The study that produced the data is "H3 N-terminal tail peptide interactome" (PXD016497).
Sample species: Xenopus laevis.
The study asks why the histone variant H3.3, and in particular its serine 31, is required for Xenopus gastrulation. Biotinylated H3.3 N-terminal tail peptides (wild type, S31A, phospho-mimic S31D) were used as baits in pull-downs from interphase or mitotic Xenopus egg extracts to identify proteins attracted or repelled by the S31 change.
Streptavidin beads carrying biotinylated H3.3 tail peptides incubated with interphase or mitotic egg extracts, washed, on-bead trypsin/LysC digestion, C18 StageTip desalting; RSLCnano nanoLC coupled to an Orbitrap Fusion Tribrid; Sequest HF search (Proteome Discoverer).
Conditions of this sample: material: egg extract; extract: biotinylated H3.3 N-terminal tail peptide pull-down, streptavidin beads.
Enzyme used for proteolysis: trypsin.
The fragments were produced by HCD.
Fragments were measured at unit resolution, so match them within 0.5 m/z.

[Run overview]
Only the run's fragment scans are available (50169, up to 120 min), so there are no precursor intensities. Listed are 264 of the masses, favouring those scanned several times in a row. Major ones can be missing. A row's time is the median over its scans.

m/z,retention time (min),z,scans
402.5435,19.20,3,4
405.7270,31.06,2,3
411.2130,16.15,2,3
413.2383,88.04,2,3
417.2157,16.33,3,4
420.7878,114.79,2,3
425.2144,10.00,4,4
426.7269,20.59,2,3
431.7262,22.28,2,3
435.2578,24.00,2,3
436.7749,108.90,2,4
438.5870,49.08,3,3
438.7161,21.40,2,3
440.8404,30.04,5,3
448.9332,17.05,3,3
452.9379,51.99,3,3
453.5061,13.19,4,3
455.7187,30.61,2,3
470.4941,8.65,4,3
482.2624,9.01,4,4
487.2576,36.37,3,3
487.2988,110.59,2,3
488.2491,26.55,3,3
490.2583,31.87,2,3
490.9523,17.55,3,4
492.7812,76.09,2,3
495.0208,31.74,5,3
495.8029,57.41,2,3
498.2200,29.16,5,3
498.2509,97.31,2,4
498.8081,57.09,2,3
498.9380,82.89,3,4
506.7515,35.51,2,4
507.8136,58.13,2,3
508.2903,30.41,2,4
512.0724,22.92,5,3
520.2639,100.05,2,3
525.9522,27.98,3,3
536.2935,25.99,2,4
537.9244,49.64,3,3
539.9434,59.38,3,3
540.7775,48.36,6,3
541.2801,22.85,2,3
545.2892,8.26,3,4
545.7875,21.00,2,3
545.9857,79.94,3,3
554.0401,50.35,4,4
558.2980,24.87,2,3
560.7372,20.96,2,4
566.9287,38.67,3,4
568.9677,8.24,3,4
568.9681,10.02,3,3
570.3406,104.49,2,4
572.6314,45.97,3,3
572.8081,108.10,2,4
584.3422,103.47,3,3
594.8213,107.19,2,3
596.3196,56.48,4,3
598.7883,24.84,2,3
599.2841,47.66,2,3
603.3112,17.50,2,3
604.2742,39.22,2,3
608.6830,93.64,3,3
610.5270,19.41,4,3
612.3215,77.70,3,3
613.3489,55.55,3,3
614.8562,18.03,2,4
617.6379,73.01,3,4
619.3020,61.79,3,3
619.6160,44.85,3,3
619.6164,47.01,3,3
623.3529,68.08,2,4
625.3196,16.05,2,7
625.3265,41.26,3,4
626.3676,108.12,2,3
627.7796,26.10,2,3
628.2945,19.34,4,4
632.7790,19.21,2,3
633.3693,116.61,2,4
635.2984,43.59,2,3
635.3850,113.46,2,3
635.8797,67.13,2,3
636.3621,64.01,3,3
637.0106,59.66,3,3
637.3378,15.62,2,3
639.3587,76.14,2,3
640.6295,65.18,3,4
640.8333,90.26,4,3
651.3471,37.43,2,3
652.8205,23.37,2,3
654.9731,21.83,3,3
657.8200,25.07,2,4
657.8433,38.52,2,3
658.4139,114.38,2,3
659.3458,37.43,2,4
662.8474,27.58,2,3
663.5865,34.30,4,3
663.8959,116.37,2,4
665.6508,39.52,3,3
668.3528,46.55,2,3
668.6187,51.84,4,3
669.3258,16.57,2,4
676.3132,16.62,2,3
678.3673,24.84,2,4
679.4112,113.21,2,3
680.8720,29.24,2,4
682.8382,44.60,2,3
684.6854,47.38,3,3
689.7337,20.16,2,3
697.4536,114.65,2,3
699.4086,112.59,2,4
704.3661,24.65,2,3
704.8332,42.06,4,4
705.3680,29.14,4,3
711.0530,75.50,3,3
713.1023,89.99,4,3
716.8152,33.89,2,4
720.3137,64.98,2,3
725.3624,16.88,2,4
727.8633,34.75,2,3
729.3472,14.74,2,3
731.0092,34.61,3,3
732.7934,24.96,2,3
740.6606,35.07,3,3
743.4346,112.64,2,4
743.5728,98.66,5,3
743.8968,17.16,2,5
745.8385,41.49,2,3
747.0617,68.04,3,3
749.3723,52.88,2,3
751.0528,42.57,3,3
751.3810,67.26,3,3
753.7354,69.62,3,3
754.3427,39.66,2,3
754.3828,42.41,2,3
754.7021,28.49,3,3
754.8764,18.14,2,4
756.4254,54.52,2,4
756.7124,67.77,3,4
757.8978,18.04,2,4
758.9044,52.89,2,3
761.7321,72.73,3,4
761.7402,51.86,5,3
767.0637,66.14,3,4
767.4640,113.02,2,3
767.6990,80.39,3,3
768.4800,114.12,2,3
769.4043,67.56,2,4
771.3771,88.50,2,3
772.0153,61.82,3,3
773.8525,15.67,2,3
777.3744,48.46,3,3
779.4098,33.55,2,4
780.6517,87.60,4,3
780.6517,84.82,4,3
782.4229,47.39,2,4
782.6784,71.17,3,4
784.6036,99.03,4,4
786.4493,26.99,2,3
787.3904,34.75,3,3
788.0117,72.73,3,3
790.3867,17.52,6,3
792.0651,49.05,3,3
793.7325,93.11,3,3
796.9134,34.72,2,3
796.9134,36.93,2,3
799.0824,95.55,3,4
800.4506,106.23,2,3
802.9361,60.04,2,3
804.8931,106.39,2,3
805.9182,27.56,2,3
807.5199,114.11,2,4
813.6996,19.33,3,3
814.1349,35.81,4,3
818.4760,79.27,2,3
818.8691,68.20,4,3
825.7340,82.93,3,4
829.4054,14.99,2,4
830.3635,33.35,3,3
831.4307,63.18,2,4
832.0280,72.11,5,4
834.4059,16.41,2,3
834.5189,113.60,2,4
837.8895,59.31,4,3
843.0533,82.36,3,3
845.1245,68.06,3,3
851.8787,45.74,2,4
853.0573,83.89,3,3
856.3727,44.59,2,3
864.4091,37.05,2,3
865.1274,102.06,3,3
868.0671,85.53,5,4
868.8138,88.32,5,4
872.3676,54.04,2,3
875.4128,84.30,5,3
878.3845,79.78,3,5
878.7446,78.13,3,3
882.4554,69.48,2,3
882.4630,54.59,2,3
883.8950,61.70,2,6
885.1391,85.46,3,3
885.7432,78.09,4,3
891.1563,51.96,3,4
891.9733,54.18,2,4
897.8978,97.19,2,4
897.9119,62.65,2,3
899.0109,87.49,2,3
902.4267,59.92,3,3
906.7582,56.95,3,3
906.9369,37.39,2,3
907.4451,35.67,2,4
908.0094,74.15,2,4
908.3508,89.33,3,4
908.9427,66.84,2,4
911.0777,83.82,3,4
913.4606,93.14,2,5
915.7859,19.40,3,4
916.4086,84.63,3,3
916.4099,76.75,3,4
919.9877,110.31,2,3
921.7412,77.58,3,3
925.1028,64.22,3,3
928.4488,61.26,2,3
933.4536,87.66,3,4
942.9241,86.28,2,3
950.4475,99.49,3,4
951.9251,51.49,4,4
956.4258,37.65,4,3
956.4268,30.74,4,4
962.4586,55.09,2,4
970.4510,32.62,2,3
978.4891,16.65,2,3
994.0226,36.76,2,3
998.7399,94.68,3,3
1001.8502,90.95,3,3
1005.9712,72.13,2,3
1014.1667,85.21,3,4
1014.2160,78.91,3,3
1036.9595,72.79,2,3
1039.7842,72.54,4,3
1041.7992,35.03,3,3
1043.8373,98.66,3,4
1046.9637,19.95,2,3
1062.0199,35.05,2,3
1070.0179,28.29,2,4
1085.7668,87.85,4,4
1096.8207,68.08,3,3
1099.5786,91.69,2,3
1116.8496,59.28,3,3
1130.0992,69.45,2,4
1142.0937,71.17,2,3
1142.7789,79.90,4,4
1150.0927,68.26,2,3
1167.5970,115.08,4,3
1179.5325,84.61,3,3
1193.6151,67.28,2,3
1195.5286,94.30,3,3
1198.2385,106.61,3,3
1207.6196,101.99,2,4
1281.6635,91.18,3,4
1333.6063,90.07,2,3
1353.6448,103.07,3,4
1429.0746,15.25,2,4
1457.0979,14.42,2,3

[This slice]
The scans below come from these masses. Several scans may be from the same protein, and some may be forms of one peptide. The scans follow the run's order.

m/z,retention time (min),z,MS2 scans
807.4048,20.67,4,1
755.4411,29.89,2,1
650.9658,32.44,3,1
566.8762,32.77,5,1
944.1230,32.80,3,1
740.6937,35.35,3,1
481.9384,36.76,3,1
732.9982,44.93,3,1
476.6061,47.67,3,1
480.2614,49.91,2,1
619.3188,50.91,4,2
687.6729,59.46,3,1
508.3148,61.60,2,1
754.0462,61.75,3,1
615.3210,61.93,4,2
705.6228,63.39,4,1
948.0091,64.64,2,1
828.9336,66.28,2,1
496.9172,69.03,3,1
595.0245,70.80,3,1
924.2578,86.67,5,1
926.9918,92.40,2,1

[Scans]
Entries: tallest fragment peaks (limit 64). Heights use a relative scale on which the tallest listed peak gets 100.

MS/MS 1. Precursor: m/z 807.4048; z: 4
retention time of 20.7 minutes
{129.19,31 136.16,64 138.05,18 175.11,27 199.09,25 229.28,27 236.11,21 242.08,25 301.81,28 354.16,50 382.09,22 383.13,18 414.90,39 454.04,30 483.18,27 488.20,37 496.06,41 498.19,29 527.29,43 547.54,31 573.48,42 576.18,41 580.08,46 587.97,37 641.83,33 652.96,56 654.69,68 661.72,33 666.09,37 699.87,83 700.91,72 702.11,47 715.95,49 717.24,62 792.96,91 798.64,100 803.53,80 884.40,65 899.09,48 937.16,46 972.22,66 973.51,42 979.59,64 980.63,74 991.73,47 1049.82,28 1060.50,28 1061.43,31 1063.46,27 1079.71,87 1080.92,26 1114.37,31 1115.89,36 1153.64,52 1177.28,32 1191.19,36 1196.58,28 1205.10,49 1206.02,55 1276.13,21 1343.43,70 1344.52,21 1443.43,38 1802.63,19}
ID: unassigned

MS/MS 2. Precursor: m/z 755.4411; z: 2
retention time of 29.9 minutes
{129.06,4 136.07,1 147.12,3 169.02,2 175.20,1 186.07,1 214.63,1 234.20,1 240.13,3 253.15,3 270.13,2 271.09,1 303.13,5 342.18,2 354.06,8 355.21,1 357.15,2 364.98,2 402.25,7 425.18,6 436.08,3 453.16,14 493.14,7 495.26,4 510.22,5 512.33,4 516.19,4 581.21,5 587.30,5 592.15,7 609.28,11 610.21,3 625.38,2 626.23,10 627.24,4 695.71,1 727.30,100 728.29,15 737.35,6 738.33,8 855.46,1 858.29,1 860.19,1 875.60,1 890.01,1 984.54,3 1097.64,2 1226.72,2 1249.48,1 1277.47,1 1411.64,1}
ID: unassigned

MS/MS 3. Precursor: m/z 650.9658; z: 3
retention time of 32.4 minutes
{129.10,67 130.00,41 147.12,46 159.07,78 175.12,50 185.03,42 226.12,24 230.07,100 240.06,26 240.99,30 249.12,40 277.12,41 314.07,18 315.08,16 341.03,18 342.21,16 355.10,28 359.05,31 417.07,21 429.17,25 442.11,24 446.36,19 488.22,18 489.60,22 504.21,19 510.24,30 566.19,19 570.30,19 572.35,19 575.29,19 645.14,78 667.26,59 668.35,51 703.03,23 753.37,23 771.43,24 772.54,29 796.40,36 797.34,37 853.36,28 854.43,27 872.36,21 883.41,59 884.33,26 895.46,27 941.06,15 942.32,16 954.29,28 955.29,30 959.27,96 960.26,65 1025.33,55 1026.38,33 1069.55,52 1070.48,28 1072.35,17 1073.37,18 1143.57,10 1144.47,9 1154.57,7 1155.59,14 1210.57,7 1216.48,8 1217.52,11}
ID: QEDSSSTFWSPRPSPDK
Assignment confidence: 99%
Protein: Zona pellucida sperm-binding protein 3 (LOC108703555, A0A8J0U2G9)
Peak labels:
{129.10,67(y1-H2O) 130.00,41(?) 147.12,46(y1) 159.07,78(imm(W)) 175.12,50(?) 185.03,42(?) 226.12,24(?) 230.07,100(a2) 240.06,26(b2-H2O) 240.99,30(?) 249.12,40(?) 277.12,41(?) 314.07,18(?) 315.08,16(?) 341.03,18(?) 342.21,16(?) 355.10,28(b3-H2O) 359.05,31(y3) 417.07,21(?) 429.17,25(y4-NH3) 442.11,24(?) 446.36,19(?) 488.22,18(?) 489.60,22(?) 504.21,19(?) 510.24,30(?) 566.19,19(?) 570.30,19(?) 572.35,19(?) 575.29,19(?) 645.14,78(parent-H2O+++) 667.26,59(?) 668.35,51(?) 703.03,23(y12++) 753.37,23(b13++) 771.43,24(?) 772.54,29(?) 796.40,36(y7) 797.34,37(b14++) 853.36,28(?) 854.43,27(?) 872.36,21(?) 883.41,59(y8) 884.33,26(y8 iso1) 895.46,27(?) 941.06,15(?) 942.32,16(?) 954.29,28(?) 955.29,30(?) 959.27,96(?) 960.26,65(?) 1025.33,55(?) 1026.38,33(?) 1069.55,52(y9) 1070.48,28(y9 iso1) 1072.35,17(?) 1073.37,18(?) 1143.57,10(?) 1144.47,9(?) 1154.57,7(?) 1155.59,14(?) 1210.57,7(?) 1216.48,8(y10) 1217.52,11(?)}

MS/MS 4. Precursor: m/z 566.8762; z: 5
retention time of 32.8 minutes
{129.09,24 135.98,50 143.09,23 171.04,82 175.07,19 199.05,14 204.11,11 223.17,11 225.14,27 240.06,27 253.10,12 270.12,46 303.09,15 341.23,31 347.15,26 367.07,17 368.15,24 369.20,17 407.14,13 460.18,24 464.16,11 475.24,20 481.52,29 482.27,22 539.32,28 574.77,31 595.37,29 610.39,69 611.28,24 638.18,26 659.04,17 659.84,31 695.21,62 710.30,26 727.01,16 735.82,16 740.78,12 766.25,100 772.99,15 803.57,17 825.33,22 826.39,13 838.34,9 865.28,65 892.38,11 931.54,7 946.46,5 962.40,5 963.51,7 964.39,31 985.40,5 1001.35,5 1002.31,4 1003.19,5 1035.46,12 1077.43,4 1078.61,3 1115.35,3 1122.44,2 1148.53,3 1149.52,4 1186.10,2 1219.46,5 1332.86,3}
ID: QQQLEAENHEQYIAADHDLHIATR
Assignment confidence: 99%
Protein: Gem-associated protein 8 (XELAEV_18015452mg, A0A974DI17)
Peak labels:
{129.09,24(?) 135.98,50(imm(Y)) 143.09,23(?) 171.04,82(?) 175.07,19(y1) 199.05,14(?) 204.11,11(?) 223.17,11(?) 225.14,27(?) 240.06,27(b2-NH3) 253.10,12(?) 270.12,46(?) 303.09,15(?) 341.23,31(?) 347.15,26(y3) 367.07,17(b3-H2O) 368.15,24(b3-NH3) 369.20,17(?) 407.14,13(?) 460.18,24(y4) 464.16,11(?) 475.24,20(?) 481.52,29(?) 482.27,22(?) 539.32,28(y9++) 574.77,31(y10++) 595.37,29(?) 610.39,69(y11++) 611.28,24(?) 638.18,26(?) 659.04,17(?) 659.84,31(?) 695.21,62(?) 710.30,26(y6) 727.01,16(?) 735.82,16(?) 740.78,12(b12-H2O++) 766.25,100(?) 772.99,15(?) 803.57,17(y14-H2O++) 825.33,22(y7) 826.39,13(y7 iso1) 838.34,9(?) 865.28,65(?) 892.38,11(?) 931.54,7(?) 946.46,5(?) 962.40,5(y8) 963.51,7(?) 964.39,31(?) 985.40,5(?) 1001.35,5(?) 1002.31,4(?) 1003.19,5(?) 1035.46,12(?) 1077.43,4(y9) 1078.61,3(?) 1115.35,3(?) 1122.44,2(?) 1148.53,3(y10) 1149.52,4(?) 1186.10,2(b20++) 1219.46,5(y11) 1332.86,3(y12)}

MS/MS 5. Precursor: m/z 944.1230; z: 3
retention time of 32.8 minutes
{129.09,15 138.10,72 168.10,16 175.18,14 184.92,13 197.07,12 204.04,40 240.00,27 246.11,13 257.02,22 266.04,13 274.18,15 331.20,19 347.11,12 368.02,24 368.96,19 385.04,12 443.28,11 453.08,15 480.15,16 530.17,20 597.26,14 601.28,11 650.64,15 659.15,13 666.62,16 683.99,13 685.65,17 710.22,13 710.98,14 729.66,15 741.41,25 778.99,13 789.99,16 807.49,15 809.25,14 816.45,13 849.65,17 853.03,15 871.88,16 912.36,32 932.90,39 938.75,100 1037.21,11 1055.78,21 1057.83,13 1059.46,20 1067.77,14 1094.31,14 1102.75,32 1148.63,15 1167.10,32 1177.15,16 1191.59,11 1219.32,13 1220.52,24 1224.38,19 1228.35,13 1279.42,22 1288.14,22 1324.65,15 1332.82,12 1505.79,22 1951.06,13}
The same neutral mass as scan 4, at another charge and at about the same time. Recurring here: that scan's y1, y3, y6, y10 and y12.
ID: QQQLEAENHEQYIAADHDLHIATR
Assignment confidence: 99%
Protein: Gem-associated protein 8 (XELAEV_18015452mg, A0A974DI17)
Peak labels:
{129.09,15(?) 138.10,72(?) 168.10,16(?) 175.18,14(y1) 184.92,13(?) 197.07,12(?) 204.04,40(?) 240.00,27(b2-NH3) 246.11,13(?) 257.02,22(b2) 266.04,13(?) 274.18,15(?) 331.20,19(?) 347.11,12(y3) 368.02,24(?) 368.96,19(?) 385.04,12(b3) 443.28,11(y4-NH3) 453.08,15(?) 480.15,16(b4-H2O) 530.17,20(?) 597.26,14(y5) 601.28,11(?) 650.64,15(?) 659.15,13(?) 666.62,16(?) 683.99,13(?) 685.65,17(?) 710.22,13(y6) 710.98,14(?) 729.66,15(?) 741.41,25(?) 778.99,13(?) 789.99,16(?) 807.49,15(y7-H2O) 809.25,14(b7-H2O) 816.45,13(y21+++) 849.65,17(?) 853.03,15(?) 871.88,16(?) 912.36,32(?) 932.90,39(?) 938.75,100(?) 1037.21,11(?) 1055.78,21(?) 1057.83,13(?) 1059.46,20(y9-H2O) 1067.77,14(?) 1094.31,14(?) 1102.75,32(y19++) 1148.63,15(y10) 1167.10,32(y20++) 1177.15,16(b20-H2O++) 1191.59,11(?) 1219.32,13(?) 1220.52,24(?) 1224.38,19(?) 1228.35,13(?) 1279.42,22(?) 1288.14,22(?) 1324.65,15(?) 1332.82,12(y12) 1505.79,22(?) 1951.06,13(?)}

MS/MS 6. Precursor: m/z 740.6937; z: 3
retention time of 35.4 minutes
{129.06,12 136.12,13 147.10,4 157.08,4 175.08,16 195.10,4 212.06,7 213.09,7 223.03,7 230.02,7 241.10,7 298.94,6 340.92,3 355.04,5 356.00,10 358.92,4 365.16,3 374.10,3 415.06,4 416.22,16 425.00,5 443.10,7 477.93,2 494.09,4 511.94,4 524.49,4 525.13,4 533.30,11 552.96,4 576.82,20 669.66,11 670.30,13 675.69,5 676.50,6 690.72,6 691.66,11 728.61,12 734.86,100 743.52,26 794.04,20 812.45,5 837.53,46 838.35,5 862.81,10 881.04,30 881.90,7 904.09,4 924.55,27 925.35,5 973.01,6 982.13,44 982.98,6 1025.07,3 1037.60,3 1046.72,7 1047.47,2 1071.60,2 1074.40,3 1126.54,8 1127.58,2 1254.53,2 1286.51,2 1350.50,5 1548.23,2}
ID: QEDSSSTFWSPRPSPDKLR
Assignment confidence: 99%
Protein: Zona pellucida sperm-binding protein 3 (LOC108703555, A0A8J0U2G9)
Peak labels:
{129.06,12(?) 136.12,13(?) 147.10,4(?) 157.08,4(?) 175.08,16(y1) 195.10,4(?) 212.06,7(?) 213.09,7(?) 223.03,7(?) 230.02,7(a2) 241.10,7(?) 298.94,6(?) 340.92,3(?) 355.04,5(b3-H2O) 356.00,10(b3-NH3 or y9+++) 358.92,4(?) 365.16,3(?) 374.10,3(?) 415.06,4(?) 416.22,16(y3) 425.00,5(?) 443.10,7(?) 477.93,2(?) 494.09,4(?) 511.94,4(?) 524.49,4(?) 525.13,4(?) 533.30,11(y9++) 552.96,4(?) 576.82,20(y10++) 669.66,11(?) 670.30,13(y11++) 675.69,5(?) 676.50,6(?) 690.72,6(?) 691.66,11(?) 728.61,12(?) 734.86,100(?) 743.52,26(y12++) 794.04,20(y13++) 812.45,5(y7) 837.53,46(y14++) 838.35,5(?) 862.81,10(?) 881.04,30(y15++) 881.90,7(?) 904.09,4(?) 924.55,27(y16++) 925.35,5(?) 973.01,6(?) 982.13,44(y17++) 982.98,6(?) 1025.07,3(?) 1037.60,3(?) 1046.72,7(?) 1047.47,2(y9-H2O) 1071.60,2(?) 1074.40,3(?) 1126.54,8(?) 1127.58,2(?) 1254.53,2(?) 1286.51,2(?) 1350.50,5(?) 1548.23,2(?)}

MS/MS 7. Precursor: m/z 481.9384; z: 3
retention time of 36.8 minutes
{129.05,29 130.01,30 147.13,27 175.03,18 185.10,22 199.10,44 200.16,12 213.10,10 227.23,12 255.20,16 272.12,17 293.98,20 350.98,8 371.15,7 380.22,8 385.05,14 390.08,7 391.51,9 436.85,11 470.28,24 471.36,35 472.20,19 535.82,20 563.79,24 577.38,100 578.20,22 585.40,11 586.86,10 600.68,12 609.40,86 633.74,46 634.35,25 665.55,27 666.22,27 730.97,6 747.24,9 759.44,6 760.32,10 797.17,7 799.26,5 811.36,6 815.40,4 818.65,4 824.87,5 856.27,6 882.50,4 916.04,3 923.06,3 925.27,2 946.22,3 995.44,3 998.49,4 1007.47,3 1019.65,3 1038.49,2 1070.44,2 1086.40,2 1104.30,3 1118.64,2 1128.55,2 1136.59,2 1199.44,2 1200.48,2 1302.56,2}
ID: IIM[Oxidation]ELRSDVVPR
Assignment confidence: 99%
Protein: Peptidyl-prolyl cis-trans isomerase (ppia.S, Q8AVP8)
Peak labels:
{129.05,29(?) 130.01,30(?) 147.13,27(?) 175.03,18(y1) 185.10,22(?) 199.10,44(a2) 200.16,12(?) 213.10,10(?) 227.23,12(b2) 255.20,16(y2-NH3) 272.12,17(y2) 293.98,20(?) 350.98,8(?) 371.15,7(y3) 380.22,8(?) 385.05,14(?) 390.08,7(?) 391.51,9(?) 436.85,11(?) 470.28,24(y4) 471.36,35(y8++) 472.20,19(?) 535.82,20(y9++) 563.79,24(?) 577.38,100(?) 578.20,22(?) 585.40,11(y5) 586.86,10(b10++) 600.68,12(?) 609.40,86(y10++) 633.74,46(?) 634.35,25(?) 665.55,27(?) 666.22,27(y11++) 730.97,6(?) 747.24,9(?) 759.44,6(?) 760.32,10(?) 797.17,7(?) 799.26,5(?) 811.36,6(y7-NH3) 815.40,4(?) 818.65,4(?) 824.87,5(?) 856.27,6(?) 882.50,4(?) 916.04,3(?) 923.06,3(?) 925.27,2(?) 946.22,3(?) 995.44,3(?) 998.49,4(?) 1007.47,3(?) 1019.65,3(?) 1038.49,2(?) 1070.44,2(y9) 1086.40,2(?) 1104.30,3(?) 1118.64,2(?) 1128.55,2(?) 1136.59,2(?) 1199.44,2(?) 1200.48,2(?) 1302.56,2(?)}

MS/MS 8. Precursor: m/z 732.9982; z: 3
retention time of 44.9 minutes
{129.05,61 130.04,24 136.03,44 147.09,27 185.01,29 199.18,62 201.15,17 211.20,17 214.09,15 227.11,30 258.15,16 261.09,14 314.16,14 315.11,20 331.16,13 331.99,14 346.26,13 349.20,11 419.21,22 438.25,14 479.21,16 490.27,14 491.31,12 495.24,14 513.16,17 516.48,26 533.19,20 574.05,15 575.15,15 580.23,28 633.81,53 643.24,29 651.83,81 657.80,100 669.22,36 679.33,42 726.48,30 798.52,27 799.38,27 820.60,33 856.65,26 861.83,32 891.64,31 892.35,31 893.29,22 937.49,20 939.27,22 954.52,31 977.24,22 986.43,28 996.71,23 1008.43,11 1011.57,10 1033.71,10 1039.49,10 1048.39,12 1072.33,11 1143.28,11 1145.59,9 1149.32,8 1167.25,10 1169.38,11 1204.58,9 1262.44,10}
ID: IIPSFM[Oxidation]CQGGDFTNHNGTGGK
Assignment confidence: 99%
Protein: Peptidyl-prolyl cis-trans isomerase (ppia.S, Q8AVP8)
Peak labels:
{129.05,61(y1-H2O) 130.04,24(?) 136.03,44(?) 147.09,27(y1) 185.01,29(?) 199.18,62(a2) 201.15,17(?) 211.20,17(?) 214.09,15(?) 227.11,30(b2) 258.15,16(?) 261.09,14(y3) 314.16,14(?) 315.11,20(?) 331.16,13(?) 331.99,14(?) 346.26,13(?) 349.20,11(?) 419.21,22(y5) 438.25,14(?) 479.21,16(?) 490.27,14(?) 491.31,12(?) 495.24,14(?) 513.16,17(?) 516.48,26(?) 533.19,20(y6) 574.05,15(?) 575.15,15(?) 580.23,28(?) 633.81,53(?) 643.24,29(?) 651.83,81(?) 657.80,100(y19+++) 669.22,36(?) 679.33,42(?) 726.48,30(?) 798.52,27(?) 799.38,27(?) 820.60,33(y16++) 856.65,26(?) 861.83,32(?) 891.64,31(?) 892.35,31(?) 893.29,22(?) 937.49,20(y18++) 939.27,22(?) 954.52,31(?) 977.24,22(?) 986.43,28(?) 996.71,23(?) 1008.43,11(?) 1011.57,10(?) 1033.71,10(?) 1039.49,10(?) 1048.39,12(?) 1072.33,11(?) 1143.28,11(?) 1145.59,9(?) 1149.32,8(?) 1167.25,10(?) 1169.38,11(?) 1204.58,9(y12) 1262.44,10(?)}

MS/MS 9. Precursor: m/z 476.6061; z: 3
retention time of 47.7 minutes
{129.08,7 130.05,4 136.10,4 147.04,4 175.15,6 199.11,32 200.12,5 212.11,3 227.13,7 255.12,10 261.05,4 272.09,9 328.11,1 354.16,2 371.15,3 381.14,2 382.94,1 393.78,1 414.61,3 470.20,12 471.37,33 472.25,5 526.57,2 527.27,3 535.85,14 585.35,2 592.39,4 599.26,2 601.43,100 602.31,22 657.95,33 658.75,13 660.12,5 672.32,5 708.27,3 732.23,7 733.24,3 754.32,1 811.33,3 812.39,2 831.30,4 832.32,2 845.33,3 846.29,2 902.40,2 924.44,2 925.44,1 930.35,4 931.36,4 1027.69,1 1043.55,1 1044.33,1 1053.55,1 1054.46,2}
Against scan 7, the neutral mass is about 16.00 Da lighter. The peaks in common include that scan's b2, y1, y2, y3, y4, y8++ and y9++. Moved by the same mass, divided by the ion's charge: scan 7's y10++ to 601.43, y11++ to 657.95.
ID: IIMELRSDVVPR
Assignment confidence: 99%
Protein: Peptidyl-prolyl cis-trans isomerase (ppia.S, Q8AVP8)
Peak labels:
{129.08,7(?) 130.05,4(?) 136.10,4(?) 147.04,4(?) 175.15,6(y1) 199.11,32(a2) 200.12,5(?) 212.11,3(?) 227.13,7(b2) 255.12,10(y2-NH3) 261.05,4(?) 272.09,9(y2) 328.11,1(?) 354.16,2(?) 371.15,3(y3) 381.14,2(?) 382.94,1(?) 393.78,1(?) 414.61,3(y7++) 470.20,12(y4) 471.37,33(y8++) 472.25,5(?) 526.57,2(?) 527.27,3(?) 535.85,14(y9++) 585.35,2(?) 592.39,4(y10-H2O++) 599.26,2(?) 601.43,100(y10++) 602.31,22(?) 657.95,33(y11++) 658.75,13(?) 660.12,5(?) 672.32,5(y6) 708.27,3(?) 732.23,7(?) 733.24,3(?) 754.32,1(?) 811.33,3(?) 812.39,2(?) 831.30,4(?) 832.32,2(?) 845.33,3(?) 846.29,2(?) 902.40,2(?) 924.44,2(y8-NH3) 925.44,1(y8-NH3 iso1) 930.35,4(?) 931.36,4(?) 1027.69,1(?) 1043.55,1(?) 1044.33,1(?) 1053.55,1(?) 1054.46,2(?)}

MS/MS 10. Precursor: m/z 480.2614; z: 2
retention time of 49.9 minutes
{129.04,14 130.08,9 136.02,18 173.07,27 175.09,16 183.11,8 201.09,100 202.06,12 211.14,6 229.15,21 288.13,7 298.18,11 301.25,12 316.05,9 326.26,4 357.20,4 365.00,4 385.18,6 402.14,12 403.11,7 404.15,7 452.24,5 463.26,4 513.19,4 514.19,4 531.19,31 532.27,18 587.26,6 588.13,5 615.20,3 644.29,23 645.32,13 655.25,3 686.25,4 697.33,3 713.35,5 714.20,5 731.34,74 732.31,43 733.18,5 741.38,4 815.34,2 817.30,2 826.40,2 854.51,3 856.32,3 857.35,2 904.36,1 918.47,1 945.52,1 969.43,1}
ID: DLSIENLR
Assignment confidence: 98%
Protein: Disks large-associated protein 5 isoform X1 (dlgap5.S, A0A8J0TQ27)
Peak labels:
{129.04,14(?) 130.08,9(?) 136.02,18(?) 173.07,27(?) 175.09,16(y1) 183.11,8(?) 201.09,100(a2) 202.06,12(?) 211.14,6(b2-H2O) 229.15,21(b2) 288.13,7(?) 298.18,11(b3-H2O) 301.25,12(?) 316.05,9(b3) 326.26,4(?) 357.20,4(?) 365.00,4(?) 385.18,6(y3-NH3) 402.14,12(y3) 403.11,7(?) 404.15,7(?) 452.24,5(?) 463.26,4(?) 513.19,4(y4-H2O) 514.19,4(?) 531.19,31(y4) 532.27,18(?) 587.26,6(?) 588.13,5(?) 615.20,3(?) 644.29,23(y5) 645.32,13(y5 iso1) 655.25,3(b6-NH3) 686.25,4(?) 697.33,3(?) 713.35,5(y6-H2O) 714.20,5(?) 731.34,74(y6) 732.31,43(y6 iso1) 733.18,5(?) 741.38,4(?) 815.34,2(?) 817.30,2(?) 826.40,2(y7-H2O) 854.51,3(?) 856.32,3(?) 857.35,2(?) 904.36,1(?) 918.47,1(?) 945.52,1(?) 969.43,1(?)}

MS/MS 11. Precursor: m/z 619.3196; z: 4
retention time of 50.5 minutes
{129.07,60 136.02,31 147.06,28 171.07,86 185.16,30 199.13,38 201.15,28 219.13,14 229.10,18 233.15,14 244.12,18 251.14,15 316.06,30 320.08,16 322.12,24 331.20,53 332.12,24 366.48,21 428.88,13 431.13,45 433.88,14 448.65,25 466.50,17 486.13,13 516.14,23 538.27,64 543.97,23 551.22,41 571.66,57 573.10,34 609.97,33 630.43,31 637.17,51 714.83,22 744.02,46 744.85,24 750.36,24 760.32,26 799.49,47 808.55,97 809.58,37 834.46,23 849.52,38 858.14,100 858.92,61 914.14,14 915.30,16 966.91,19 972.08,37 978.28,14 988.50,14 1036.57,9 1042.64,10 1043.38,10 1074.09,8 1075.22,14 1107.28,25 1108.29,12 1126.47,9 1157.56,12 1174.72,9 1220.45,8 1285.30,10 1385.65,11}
ID: VVEGM[Oxidation]DIVENLDRLGSQSGKPSK
Assignment confidence: 99%
Protein: Peptidyl-prolyl cis-trans isomerase (ppia.S, Q8AVP8)
Peak labels:
{129.07,60(y1-H2O) 136.02,31(?) 147.06,28(y1) 171.07,86(a2) 185.16,30(?) 199.13,38(b2) 201.15,28(?) 219.13,14(?) 229.10,18(?) 233.15,14(?) 244.12,18(?) 251.14,15(?) 316.06,30(?) 320.08,16(?) 322.12,24(?) 331.20,53(y3) 332.12,24(?) 366.48,21(y7++) 428.88,13(?) 431.13,45(?) 433.88,14(?) 448.65,25(?) 466.50,17(?) 486.13,13(?) 516.14,23(y5) 538.27,64(?) 543.97,23(?) 551.22,41(?) 571.66,57(?) 573.10,34(y11++) 609.97,33(y17+++) 630.43,31(y12++) 637.17,51(?) 714.83,22(?) 744.02,46(y14++ or b13++) 744.85,24(?) 750.36,24(?) 760.32,26(b7) 799.49,47(?) 808.55,97(y15++) 809.58,37(?) 834.46,23(?) 849.52,38(?) 858.14,100(y16++) 858.92,61(?) 914.14,14(?) 915.30,16(?) 966.91,19(?) 972.08,37(y18++) 978.28,14(?) 988.50,14(y10 or b9) 1036.57,9(y19-H2O++) 1042.64,10(?) 1043.38,10(?) 1074.09,8(y20++) 1075.22,14(?) 1107.28,25(?) 1108.29,12(?) 1126.47,9(?) 1157.56,12(?) 1174.72,9(?) 1220.45,8(?) 1285.30,10(?) 1385.65,11(?)}

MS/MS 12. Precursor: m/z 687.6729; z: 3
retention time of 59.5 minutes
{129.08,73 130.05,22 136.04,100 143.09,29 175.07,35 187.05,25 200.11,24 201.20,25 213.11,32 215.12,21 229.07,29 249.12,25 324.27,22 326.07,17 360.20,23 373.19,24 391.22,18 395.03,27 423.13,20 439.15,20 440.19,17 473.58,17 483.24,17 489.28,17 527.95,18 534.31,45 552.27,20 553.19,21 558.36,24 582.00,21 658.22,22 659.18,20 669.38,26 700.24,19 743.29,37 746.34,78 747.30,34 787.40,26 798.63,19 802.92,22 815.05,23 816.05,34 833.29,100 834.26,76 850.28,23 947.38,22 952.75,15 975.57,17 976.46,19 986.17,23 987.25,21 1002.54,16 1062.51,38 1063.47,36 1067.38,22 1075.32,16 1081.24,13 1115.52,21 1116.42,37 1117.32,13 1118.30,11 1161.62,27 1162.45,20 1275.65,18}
ID: MLGHLFSAEEISGNSDVVR
Assignment confidence: 99%
Protein: Protein NDRG2 (ndrg2, Q7ZY73)
Peak labels:
{129.08,73(?) 130.05,22(?) 136.04,100(?) 143.09,29(?) 175.07,35(y1) 187.05,25(?) 200.11,24(?) 201.20,25(?) 213.11,32(?) 215.12,21(?) 229.07,29(?) 249.12,25(?) 324.27,22(?) 326.07,17(?) 360.20,23(?) 373.19,24(y3) 391.22,18(?) 395.03,27(?) 423.13,20(?) 439.15,20(b4) 440.19,17(?) 473.58,17(y9++) 483.24,17(?) 489.28,17(?) 527.95,18(?) 534.31,45(b5-H2O) 552.27,20(b5) 553.19,21(?) 558.36,24(b10++) 582.00,21(?) 658.22,22(b12++) 659.18,20(?) 669.38,26(?) 700.24,19(?) 743.29,37(?) 746.34,78(y7) 747.30,34(y7 iso1) 787.40,26(b15++) 798.63,19(?) 802.92,22(?) 815.05,23(?) 816.05,34(?) 833.29,100(y8) 834.26,76(?) 850.28,23(?) 947.38,22(?) 952.75,15(?) 975.57,17(?) 976.46,19(?) 986.17,23(?) 987.25,21(?) 1002.54,16(?) 1062.51,38(?) 1063.47,36(?) 1067.38,22(?) 1075.32,16(y10) 1081.24,13(?) 1115.52,21(b10) 1116.42,37(?) 1117.32,13(?) 1118.30,11(?) 1161.62,27(?) 1162.45,20(?) 1275.65,18(y12)}

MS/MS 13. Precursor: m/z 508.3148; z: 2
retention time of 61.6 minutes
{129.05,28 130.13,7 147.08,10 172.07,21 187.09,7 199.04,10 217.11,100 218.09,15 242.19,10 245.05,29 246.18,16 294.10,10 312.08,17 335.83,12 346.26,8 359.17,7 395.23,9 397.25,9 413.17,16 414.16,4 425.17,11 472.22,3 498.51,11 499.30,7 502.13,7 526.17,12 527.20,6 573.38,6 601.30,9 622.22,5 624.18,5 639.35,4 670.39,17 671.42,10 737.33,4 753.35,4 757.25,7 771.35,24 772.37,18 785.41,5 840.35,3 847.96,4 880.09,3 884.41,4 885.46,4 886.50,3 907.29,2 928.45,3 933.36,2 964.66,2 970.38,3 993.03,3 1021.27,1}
ID: MITPTIIKV
Assignment confidence: 99%
Protein: Guanidinoacetate N-methyltransferase B (gamt-b, Q5HZ68)
Peak labels:
{129.05,28(?) 130.13,7(?) 147.08,10(?) 172.07,21(?) 187.09,7(?) 199.04,10(?) 217.11,100(a2) 218.09,15(?) 242.19,10(?) 245.05,29(b2) 246.18,16(y2) 294.10,10(?) 312.08,17(?) 335.83,12(y6++) 346.26,8(b3) 359.17,7(y3) 395.23,9(?) 397.25,9(?) 413.17,16(?) 414.16,4(?) 425.17,11(b4-H2O) 472.22,3(y4) 498.51,11(?) 499.30,7(?) 502.13,7(?) 526.17,12(b5-H2O) 527.20,6(?) 573.38,6(y5) 601.30,9(?) 622.22,5(?) 624.18,5(?) 639.35,4(b6-H2O) 670.39,17(y6) 671.42,10(?) 737.33,4(?) 753.35,4(?) 757.25,7(?) 771.35,24(y7) 772.37,18(?) 785.41,5(?) 840.35,3(?) 847.96,4(?) 880.09,3(?) 884.41,4(y8) 885.46,4(?) 886.50,3(?) 907.29,2(?) 928.45,3(?) 933.36,2(?) 964.66,2(?) 970.38,3(?) 993.03,3(?) 1021.27,1(?)}

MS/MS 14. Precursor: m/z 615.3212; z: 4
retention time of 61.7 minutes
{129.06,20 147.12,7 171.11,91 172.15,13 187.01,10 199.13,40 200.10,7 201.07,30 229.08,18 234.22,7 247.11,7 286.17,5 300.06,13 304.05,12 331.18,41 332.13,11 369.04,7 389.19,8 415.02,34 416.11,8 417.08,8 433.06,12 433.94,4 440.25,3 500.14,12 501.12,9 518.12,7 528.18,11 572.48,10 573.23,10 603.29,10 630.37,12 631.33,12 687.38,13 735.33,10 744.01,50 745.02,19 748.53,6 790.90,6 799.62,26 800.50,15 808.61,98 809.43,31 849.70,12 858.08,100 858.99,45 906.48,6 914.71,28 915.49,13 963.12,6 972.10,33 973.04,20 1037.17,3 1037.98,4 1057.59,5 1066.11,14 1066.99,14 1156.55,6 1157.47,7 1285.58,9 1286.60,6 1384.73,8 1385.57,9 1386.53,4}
Compared with scan 11, this peptide measures about 15.99 Da lighter. The peaks in common include scan 11's b2, y1, y3, y12++, y15++ and y16++. Shifted by that mass, divided by the ion's charge: that scan's y20++ to 1066.11.
ID: VVEGMDIVENLDRLGSQSGKPSK
Assignment confidence: 99%
Protein: Peptidyl-prolyl cis-trans isomerase (ppia.S, Q8AVP8)
Peak labels:
{129.06,20(y1-H2O) 147.12,7(y1) 171.11,91(a2) 172.15,13(?) 187.01,10(?) 199.13,40(b2) 200.10,7(?) 201.07,30(?) 229.08,18(?) 234.22,7(y2) 247.11,7(?) 286.17,5(?) 300.06,13(a3) 304.05,12(?) 331.18,41(y3) 332.13,11(?) 369.04,7(?) 389.19,8(?) 415.02,34(?) 416.11,8(?) 417.08,8(?) 433.06,12(?) 433.94,4(?) 440.25,3(?) 500.14,12(?) 501.12,9(?) 518.12,7(?) 528.18,11(?) 572.48,10(?) 573.23,10(?) 603.29,10(y6) 630.37,12(y12++) 631.33,12(b6) 687.38,13(y13++) 735.33,10(?) 744.01,50(y14++) 745.02,19(?) 748.53,6(?) 790.90,6(?) 799.62,26(y15-H2O++) 800.50,15(?) 808.61,98(y15++) 809.43,31(?) 849.70,12(?) 858.08,100(y16++) 858.99,45(?) 906.48,6(?) 914.71,28(y17++) 915.49,13(?) 963.12,6(?) 972.10,33(y18++ or b18++) 973.04,20(?) 1037.17,3(?) 1037.98,4(y19++) 1057.59,5(?) 1066.11,14(y20++) 1066.99,14(?) 1156.55,6(b22++) 1157.47,7(?) 1285.58,9(?) 1286.60,6(?) 1384.73,8(?) 1385.57,9(?) 1386.53,4(?)}

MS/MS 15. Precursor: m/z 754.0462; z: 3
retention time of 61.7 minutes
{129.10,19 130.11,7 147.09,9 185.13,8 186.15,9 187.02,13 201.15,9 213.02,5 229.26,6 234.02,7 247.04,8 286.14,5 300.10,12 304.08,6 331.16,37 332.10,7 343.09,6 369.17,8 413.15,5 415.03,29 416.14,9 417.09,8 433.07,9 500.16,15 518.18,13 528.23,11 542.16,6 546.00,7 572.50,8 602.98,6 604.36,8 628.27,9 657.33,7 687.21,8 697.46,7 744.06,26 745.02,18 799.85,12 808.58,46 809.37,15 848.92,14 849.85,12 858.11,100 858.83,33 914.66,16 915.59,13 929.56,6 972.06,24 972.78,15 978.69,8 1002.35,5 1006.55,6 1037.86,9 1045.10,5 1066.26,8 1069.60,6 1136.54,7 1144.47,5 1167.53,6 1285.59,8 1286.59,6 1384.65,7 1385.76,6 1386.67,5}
Compared with scan 14, this peptide measures about 198.14 Da lighter. Recurring here: scan 14's y3, y13++, y14++, y15++, y16++, y17++, y19++ and y20++. Shifted by that mass: that scan's b6 to 433.07 (b4 here).
ID: EGMDIVENLDRLGSQSGKPSK
Assignment confidence: 99%
Protein: Peptidyl-prolyl cis-trans isomerase (ppia.S, Q8AVP8)
Peak labels:
{129.10,19(y1-H2O) 130.11,7(?) 147.09,9(y1) 185.13,8(?) 186.15,9(?) 187.02,13(b2) 201.15,9(?) 213.02,5(?) 229.26,6(?) 234.02,7(y2) 247.04,8(?) 286.14,5(?) 300.10,12(b3-H2O) 304.08,6(?) 331.16,37(y3) 332.10,7(?) 343.09,6(?) 369.17,8(?) 413.15,5(?) 415.03,29(?) 416.14,9(?) 417.09,8(?) 433.07,9(b4) 500.16,15(?) 518.18,13(a5) 528.23,11(b5-H2O) 542.16,6(?) 546.00,7(b5) 572.50,8(y16+++ or y11++) 602.98,6(?) 604.36,8(?) 628.27,9(?) 657.33,7(?) 687.21,8(y13++) 697.46,7(?) 744.06,26(y14++) 745.02,18(?) 799.85,12(y15-NH3++ or y15-H2O++) 808.58,46(y15++) 809.37,15(?) 848.92,14(y16-H2O++) 849.85,12(?) 858.11,100(y16++) 858.83,33(?) 914.66,16(y17++) 915.59,13(?) 929.56,6(?) 972.06,24(y18++) 972.78,15(?) 978.69,8(?) 1002.35,5(?) 1006.55,6(?) 1037.86,9(y19++) 1045.10,5(?) 1066.26,8(y20++) 1069.60,6(?) 1136.54,7(?) 1144.47,5(y11) 1167.53,6(?) 1285.59,8(?) 1286.59,6(?) 1384.65,7(?) 1385.76,6(?) 1386.67,5(?)}

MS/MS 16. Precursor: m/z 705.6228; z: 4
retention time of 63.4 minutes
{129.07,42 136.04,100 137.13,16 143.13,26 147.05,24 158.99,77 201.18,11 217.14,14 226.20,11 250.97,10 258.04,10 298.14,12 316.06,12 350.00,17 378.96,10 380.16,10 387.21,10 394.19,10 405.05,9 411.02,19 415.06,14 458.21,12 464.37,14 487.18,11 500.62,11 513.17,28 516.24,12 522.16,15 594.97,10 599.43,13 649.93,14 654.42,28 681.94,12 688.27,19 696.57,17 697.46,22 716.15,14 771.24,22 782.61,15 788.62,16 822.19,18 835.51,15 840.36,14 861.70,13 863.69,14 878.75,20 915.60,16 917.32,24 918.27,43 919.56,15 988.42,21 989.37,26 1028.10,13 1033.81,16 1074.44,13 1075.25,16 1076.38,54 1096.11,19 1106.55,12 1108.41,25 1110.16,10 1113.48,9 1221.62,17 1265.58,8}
ID: no reliable match

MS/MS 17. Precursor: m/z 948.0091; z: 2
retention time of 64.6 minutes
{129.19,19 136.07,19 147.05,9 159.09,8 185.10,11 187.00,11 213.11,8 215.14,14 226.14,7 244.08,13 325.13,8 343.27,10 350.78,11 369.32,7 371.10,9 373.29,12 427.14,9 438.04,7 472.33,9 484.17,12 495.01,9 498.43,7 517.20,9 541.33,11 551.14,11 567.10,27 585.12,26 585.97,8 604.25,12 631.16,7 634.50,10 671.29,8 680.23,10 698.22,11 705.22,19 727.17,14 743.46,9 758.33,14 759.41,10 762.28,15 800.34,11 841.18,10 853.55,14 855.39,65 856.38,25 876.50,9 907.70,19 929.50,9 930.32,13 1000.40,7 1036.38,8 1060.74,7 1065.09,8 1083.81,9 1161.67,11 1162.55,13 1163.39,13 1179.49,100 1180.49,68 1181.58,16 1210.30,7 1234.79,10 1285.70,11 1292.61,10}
ID: TLASETIPNLPPGGELASK
Assignment confidence: 99%
Protein: a variant or close relative of Protein phosphatase 1A (ppm1a.S, Q8AVG2)
Peak labels:
{129.19,19(?) 136.07,19(?) 147.05,9(y1) 159.09,8(?) 185.10,11(?) 187.00,11(a2) 213.11,8(?) 215.14,14(b2) 226.14,7(?) 244.08,13(?) 325.13,8(?) 343.27,10(?) 350.78,11(?) 369.32,7(?) 371.10,9(?) 373.29,12(b4) 427.14,9(?) 438.04,7(?) 472.33,9(?) 484.17,12(b5-H2O) 495.01,9(?) 498.43,7(?) 517.20,9(?) 541.33,11(?) 551.14,11(?) 567.10,27(?) 585.12,26(?) 585.97,8(?) 604.25,12(y6) 631.16,7(?) 634.50,10(?) 671.29,8(?) 680.23,10(?) 698.22,11(b7-H2O) 705.22,19(?) 727.17,14(?) 743.46,9(?) 758.33,14(y8) 759.41,10(?) 762.28,15(?) 800.34,11(?) 841.18,10(y17++) 853.55,14(?) 855.39,65(y9) 856.38,25(y9 iso1) 876.50,9(?) 907.70,19(?) 929.50,9(?) 930.32,13(?) 1000.40,7(?) 1036.38,8(?) 1060.74,7(?) 1065.09,8(?) 1083.81,9(?) 1161.67,11(?) 1162.55,13(y12-NH3) 1163.39,13(?) 1179.49,100(y12) 1180.49,68(y12 iso1) 1181.58,16(?) 1210.30,7(?) 1234.79,10(?) 1285.70,11(?) 1292.61,10(y13)}

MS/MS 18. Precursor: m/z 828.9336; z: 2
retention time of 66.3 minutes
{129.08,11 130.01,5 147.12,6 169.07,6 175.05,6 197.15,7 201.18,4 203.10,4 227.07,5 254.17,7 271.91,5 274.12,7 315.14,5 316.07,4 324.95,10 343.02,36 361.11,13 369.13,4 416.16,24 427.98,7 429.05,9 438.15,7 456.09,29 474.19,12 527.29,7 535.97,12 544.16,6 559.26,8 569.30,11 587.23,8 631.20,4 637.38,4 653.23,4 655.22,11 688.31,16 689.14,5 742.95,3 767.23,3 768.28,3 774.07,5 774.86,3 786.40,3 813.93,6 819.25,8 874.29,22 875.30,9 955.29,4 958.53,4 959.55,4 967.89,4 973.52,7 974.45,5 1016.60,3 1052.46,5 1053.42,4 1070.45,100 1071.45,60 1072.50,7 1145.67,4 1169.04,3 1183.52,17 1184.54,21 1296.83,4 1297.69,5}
ID: SDGTILPVWGSQPTAK
Assignment confidence: 99%
Protein: Disks large-associated protein 5 isoform X1 (dlgap5.S, A0A8J0TQ27)
Peak labels:
{129.08,11(y1-H2O) 130.01,5(?) 147.12,6(y1) 169.07,6(?) 175.05,6(a2) 197.15,7(?) 201.18,4(?) 203.10,4(b2) 227.07,5(?) 254.17,7(?) 271.91,5(?) 274.12,7(?) 315.14,5(?) 316.07,4(?) 324.95,10(?) 343.02,36(b4-H2O) 361.11,13(b4) 369.13,4(?) 416.16,24(y4) 427.98,7(?) 429.05,9(?) 438.15,7(?) 456.09,29(b5-H2O) 474.19,12(b5) 527.29,7(?) 535.97,12(y10++) 544.16,6(y5) 559.26,8(a6) 569.30,11(b6-H2O) 587.23,8(b6) 631.20,4(y6) 637.38,4(?) 653.23,4(?) 655.22,11(?) 688.31,16(y7) 689.14,5(y7 iso1) 742.95,3(?) 767.23,3(?) 768.28,3(?) 774.07,5(?) 774.86,3(?) 786.40,3(?) 813.93,6(?) 819.25,8(?) 874.29,22(y8) 875.30,9(y8 iso1) 955.29,4(?) 958.53,4(?) 959.55,4(?) 967.89,4(?) 973.52,7(y9) 974.45,5(y9 iso1) 1016.60,3(?) 1052.46,5(y10-H2O) 1053.42,4(?) 1070.45,100(y10) 1071.45,60(y10 iso1) 1072.50,7(?) 1145.67,4(?) 1169.04,3(?) 1183.52,17(y11) 1184.54,21(?) 1296.83,4(?) 1297.69,5(?)}

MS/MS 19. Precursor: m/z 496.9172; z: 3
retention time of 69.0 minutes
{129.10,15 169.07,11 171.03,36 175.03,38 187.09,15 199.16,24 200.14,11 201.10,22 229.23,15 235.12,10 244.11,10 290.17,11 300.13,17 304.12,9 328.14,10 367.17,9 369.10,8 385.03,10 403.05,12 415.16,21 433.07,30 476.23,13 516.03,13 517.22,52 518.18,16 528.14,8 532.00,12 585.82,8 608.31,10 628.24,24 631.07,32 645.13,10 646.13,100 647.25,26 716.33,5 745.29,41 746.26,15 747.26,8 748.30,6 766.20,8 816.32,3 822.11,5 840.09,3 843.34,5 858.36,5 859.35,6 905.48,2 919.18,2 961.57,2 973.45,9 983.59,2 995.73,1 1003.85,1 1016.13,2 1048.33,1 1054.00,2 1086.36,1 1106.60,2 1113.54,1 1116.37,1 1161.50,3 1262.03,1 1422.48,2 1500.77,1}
ID: VVEGMDIVENLDR
Assignment confidence: 99%
Protein: Peptidyl-prolyl cis-trans isomerase (ppia.S, Q8AVP8)
Peak labels:
{129.10,15(?) 169.07,11(?) 171.03,36(a2) 175.03,38(y1) 187.09,15(?) 199.16,24(b2) 200.14,11(?) 201.10,22(?) 229.23,15(?) 235.12,10(?) 244.11,10(?) 290.17,11(y2) 300.13,17(a3) 304.12,9(?) 328.14,10(b3) 367.17,9(b4-H2O) 369.10,8(?) 385.03,10(b4) 403.05,12(y3) 415.16,21(?) 433.07,30(?) 476.23,13(?) 516.03,13(b5) 517.22,52(y4) 518.18,16(y4 iso1) 528.14,8(?) 532.00,12(?) 585.82,8(?) 608.31,10(?) 628.24,24(y5-H2O) 631.07,32(b6) 645.13,10(?) 646.13,100(y5) 647.25,26(y5 iso1) 716.33,5(?) 745.29,41(y6) 746.26,15(y6 iso1) 747.26,8(?) 748.30,6(?) 766.20,8(?) 816.32,3(?) 822.11,5(?) 840.09,3(?) 843.34,5(b8) 858.36,5(y7) 859.35,6(?) 905.48,2(?) 919.18,2(?) 961.57,2(?) 973.45,9(y8) 983.59,2(?) 995.73,1(?) 1003.85,1(?) 1016.13,2(?) 1048.33,1(?) 1054.00,2(?) 1086.36,1(?) 1106.60,2(?) 1113.54,1(?) 1116.37,1(?) 1161.50,3(y10) 1262.03,1(?) 1422.48,2(?) 1500.77,1(?)}

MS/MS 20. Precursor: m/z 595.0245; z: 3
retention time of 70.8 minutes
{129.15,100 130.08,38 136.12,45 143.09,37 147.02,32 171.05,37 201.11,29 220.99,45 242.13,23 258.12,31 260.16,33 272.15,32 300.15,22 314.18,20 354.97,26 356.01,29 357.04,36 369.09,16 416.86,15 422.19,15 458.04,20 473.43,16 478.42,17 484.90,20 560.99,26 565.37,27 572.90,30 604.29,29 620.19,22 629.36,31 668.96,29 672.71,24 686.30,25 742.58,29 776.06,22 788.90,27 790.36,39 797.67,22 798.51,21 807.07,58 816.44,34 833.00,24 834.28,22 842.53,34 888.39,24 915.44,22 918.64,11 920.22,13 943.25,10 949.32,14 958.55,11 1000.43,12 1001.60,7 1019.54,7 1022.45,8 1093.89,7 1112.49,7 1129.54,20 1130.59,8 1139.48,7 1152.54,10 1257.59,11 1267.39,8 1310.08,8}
ID: VAELLKEIAGLKEELK
Assignment confidence: 99%
Protein: General vesicular transport factor p115 (uso1.L, A0A1L8HV92)
Peak labels:
{129.15,100(y1-H2O) 130.08,38(?) 136.12,45(?) 143.09,37(a2) 147.02,32(y1) 171.05,37(b2) 201.11,29(?) 220.99,45(?) 242.13,23(y2-H2O) 258.12,31(?) 260.16,33(y2) 272.15,32(a3) 300.15,22(b3) 314.18,20(?) 354.97,26(?) 356.01,29(?) 357.04,36(?) 369.09,16(?) 416.86,15(?) 422.19,15(?) 458.04,20(?) 473.43,16(?) 478.42,17(?) 484.90,20(?) 560.99,26(?) 565.37,27(y10++) 572.90,30(?) 604.29,29(?) 620.19,22(?) 629.36,31(y11++) 668.96,29(?) 672.71,24(?) 686.30,25(y12++) 742.58,29(y13++) 776.06,22(?) 788.90,27(?) 790.36,39(?) 797.67,22(?) 798.51,21(?) 807.07,58(y14++) 816.44,34(y7) 833.00,24(?) 834.28,22(?) 842.53,34(y15++) 888.39,24(?) 915.44,22(?) 918.64,11(?) 920.22,13(?) 943.25,10(?) 949.32,14(?) 958.55,11(?) 1000.43,12(y9) 1001.60,7(y9 iso1) 1019.54,7(?) 1022.45,8(?) 1093.89,7(?) 1112.49,7(y10-NH3) 1129.54,20(y10) 1130.59,8(y10 iso1) 1139.48,7(?) 1152.54,10(?) 1257.59,11(y11) 1267.39,8(?) 1310.08,8(?)}

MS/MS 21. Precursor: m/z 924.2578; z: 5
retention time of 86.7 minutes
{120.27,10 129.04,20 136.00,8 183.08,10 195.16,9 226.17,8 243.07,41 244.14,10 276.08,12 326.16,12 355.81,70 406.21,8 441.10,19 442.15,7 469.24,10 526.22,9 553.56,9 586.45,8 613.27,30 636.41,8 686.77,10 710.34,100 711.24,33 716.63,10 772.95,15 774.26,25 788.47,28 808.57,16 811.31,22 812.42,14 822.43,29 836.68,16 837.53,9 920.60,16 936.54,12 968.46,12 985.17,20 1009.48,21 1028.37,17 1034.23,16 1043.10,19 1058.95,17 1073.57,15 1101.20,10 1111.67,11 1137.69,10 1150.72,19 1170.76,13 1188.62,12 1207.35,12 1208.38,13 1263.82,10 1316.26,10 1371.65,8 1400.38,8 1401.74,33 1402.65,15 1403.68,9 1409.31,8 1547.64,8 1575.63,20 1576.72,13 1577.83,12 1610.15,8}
ID: FQKPIERIEDDGFPPESSLNYELEREVPLDDFTPPNNLR via the M+1 peak
Assignment confidence: 90%
Protein: RNA helicase (XELAEV_18012344mg, A0A974DNL4)
Peak labels:
{120.27,10(?) 129.04,20(?) 136.00,8(imm(Y)) 183.08,10(?) 195.16,9(?) 226.17,8(?) 243.07,41(?) 244.14,10(?) 276.08,12(b2) 326.16,12(?) 355.81,70(y6++) 406.21,8(y7++) 441.10,19(?) 442.15,7(?) 469.24,10(?) 526.22,9(?) 553.56,9(?) 586.45,8(?) 613.27,30(y5) 636.41,8(?) 686.77,10(?) 710.34,100(y6) 711.24,33(y6 iso1) 716.63,10(?) 772.95,15(?) 774.26,25(?) 788.47,28(b13++) 808.57,16(?) 811.31,22(y7) 812.42,14(y7 iso1) 822.43,29(?) 836.68,16(?) 837.53,9(?) 920.60,16(parent-H2O^5) 936.54,12(?) 968.46,12(?) 985.17,20(?) 1009.48,21(?) 1028.37,17(?) 1034.23,16(?) 1043.10,19(?) 1058.95,17(?) 1073.57,15(y9) 1101.20,10(?) 1111.67,11(?) 1137.69,10(?) 1150.72,19(b20++) 1170.76,13(?) 1188.62,12(y10) 1207.35,12(?) 1208.38,13(?) 1263.82,10(?) 1316.26,10(y22++) 1371.65,8(b11) 1400.38,8(?) 1401.74,33(?) 1402.65,15(?) 1403.68,9(?) 1409.31,8(?) 1547.64,8(a13) 1575.63,20(b13) 1576.72,13(b13 iso1) 1577.83,12(?) 1610.15,8(b27++)}

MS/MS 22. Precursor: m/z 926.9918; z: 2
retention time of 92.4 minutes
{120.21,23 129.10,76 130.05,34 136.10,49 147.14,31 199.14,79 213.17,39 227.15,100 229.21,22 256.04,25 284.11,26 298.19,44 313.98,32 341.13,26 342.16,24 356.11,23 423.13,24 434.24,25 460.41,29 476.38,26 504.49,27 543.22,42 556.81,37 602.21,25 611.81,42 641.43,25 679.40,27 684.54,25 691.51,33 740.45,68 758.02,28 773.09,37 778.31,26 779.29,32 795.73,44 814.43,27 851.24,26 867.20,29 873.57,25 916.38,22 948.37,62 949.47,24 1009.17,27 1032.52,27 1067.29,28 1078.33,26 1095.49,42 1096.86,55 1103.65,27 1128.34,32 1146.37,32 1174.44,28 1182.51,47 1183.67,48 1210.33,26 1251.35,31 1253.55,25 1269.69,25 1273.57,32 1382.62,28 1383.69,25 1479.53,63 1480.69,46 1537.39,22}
ID: ILFPEASFGISITDSQK
Assignment confidence: 99%
Protein: RNA helicase (XELAEV_18012344mg, A0A974DNL4)
Peak labels:
{120.21,23(imm(F)) 129.10,76(y1-H2O) 130.05,34(?) 136.10,49(?) 147.14,31(y1) 199.14,79(a2) 213.17,39(?) 227.15,100(b2) 229.21,22(?) 256.04,25(?) 284.11,26(?) 298.19,44(?) 313.98,32(?) 341.13,26(?) 342.16,24(?) 356.11,23(b3-H2O) 423.13,24(?) 434.24,25(?) 460.41,29(?) 476.38,26(?) 504.49,27(?) 543.22,42(?) 556.81,37(?) 602.21,25(?) 611.81,42(?) 641.43,25(?) 679.40,27(?) 684.54,25(?) 691.51,33(y6) 740.45,68(y14++ or b7-H2O) 758.02,28(?) 773.09,37(?) 778.31,26(y7) 779.29,32(?) 795.73,44(?) 814.43,27(?) 851.24,26(?) 867.20,29(?) 873.57,25(?) 916.38,22(?) 948.37,62(y9) 949.47,24(y9 iso1) 1009.17,27(?) 1032.52,27(?) 1067.29,28(?) 1078.33,26(?) 1095.49,42(y10) 1096.86,55(?) 1103.65,27(?) 1128.34,32(?) 1146.37,32(?) 1174.44,28(?) 1182.51,47(y11) 1183.67,48(?) 1210.33,26(?) 1251.35,31(?) 1253.55,25(y12) 1269.69,25(?) 1273.57,32(?) 1382.62,28(y13) 1383.69,25(y13 iso1) 1479.53,63(y14) 1480.69,46(y14 iso1) 1537.39,22(?)}

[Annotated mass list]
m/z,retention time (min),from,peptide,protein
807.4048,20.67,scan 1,no label,-
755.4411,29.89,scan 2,no label,-
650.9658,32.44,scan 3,QEDSSSTFWSPRPSPDK,Zona pellucida sperm-binding protein 3 (A0A8J0U2G9)
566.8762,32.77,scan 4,QQQLEAENHEQYIAADHDLHIATR,Gem-associated protein 8 (A0A974DI17)
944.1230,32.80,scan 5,QQQLEAENHEQYIAADHDLHIATR,Gem-associated protein 8 (A0A974DI17)
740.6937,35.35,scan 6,QEDSSSTFWSPRPSPDKLR,Zona pellucida sperm-binding protein 3 (A0A8J0U2G9)
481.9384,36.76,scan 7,IIM[Oxidation]ELRSDVVPR,ppia.S
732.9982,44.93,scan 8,IIPSFM[Oxidation]CQGGDFTNHNGTGGK,ppia.S
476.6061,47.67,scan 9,IIMELRSDVVPR,ppia.S
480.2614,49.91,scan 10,DLSIENLR,dlgap5.S
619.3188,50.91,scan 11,VVEGM[Oxidation]DIVENLDRLGSQSGKPSK,ppia.S
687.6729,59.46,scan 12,MLGHLFSAEEISGNSDVVR,ndrg2
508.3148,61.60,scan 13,MITPTIIKV,gamt-b
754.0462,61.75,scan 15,EGMDIVENLDRLGSQSGKPSK,ppia.S
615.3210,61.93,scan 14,VVEGMDIVENLDRLGSQSGKPSK,ppia.S
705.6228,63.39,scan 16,no label,-
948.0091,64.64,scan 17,TLASETIPNLPPGGELASK,a variant or close relative of ppm1a.S
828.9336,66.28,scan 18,SDGTILPVWGSQPTAK,dlgap5.S
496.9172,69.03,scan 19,VVEGMDIVENLDR,ppia.S
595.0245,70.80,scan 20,VAELLKEIAGLKEELK,uso1.L
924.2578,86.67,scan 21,FQKPIERIEDDGFPPESSLNYELEREVPLDDFTPPNNLR via the M+1 peak,RNA helicase (A0A974DNL4)
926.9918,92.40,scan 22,ILFPEASFGISITDSQK,RNA helicase (A0A974DNL4)

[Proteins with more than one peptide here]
- Scans 3 and 6: 2 peptides of Zona pellucida sperm-binding protein 3 (LOC108703555, A0A8J0U2G9). These scans cover residues 273-291 of its 447 residues.
- Scans 7, 8, 9, 11, 14, 15 and 19: 5 peptides of Peptidyl-prolyl cis-trans isomerase (ppia.S, Q8AVP8). These scans cover residues 20-31, 56-76 and 132-154 of its 164 residues.
- Scans 10 and 18: 2 peptides of Disks large-associated protein 5 isoform X1 (dlgap5.S, A0A8J0TQ27). These scans cover residues 30-37 and 142-157 of its 871 residues.
- Scans 21 and 22: 2 peptides of RNA helicase (XELAEV_18012344mg, A0A974DNL4). These scans cover residues 298-336 and 507-523 of its 1027 residues.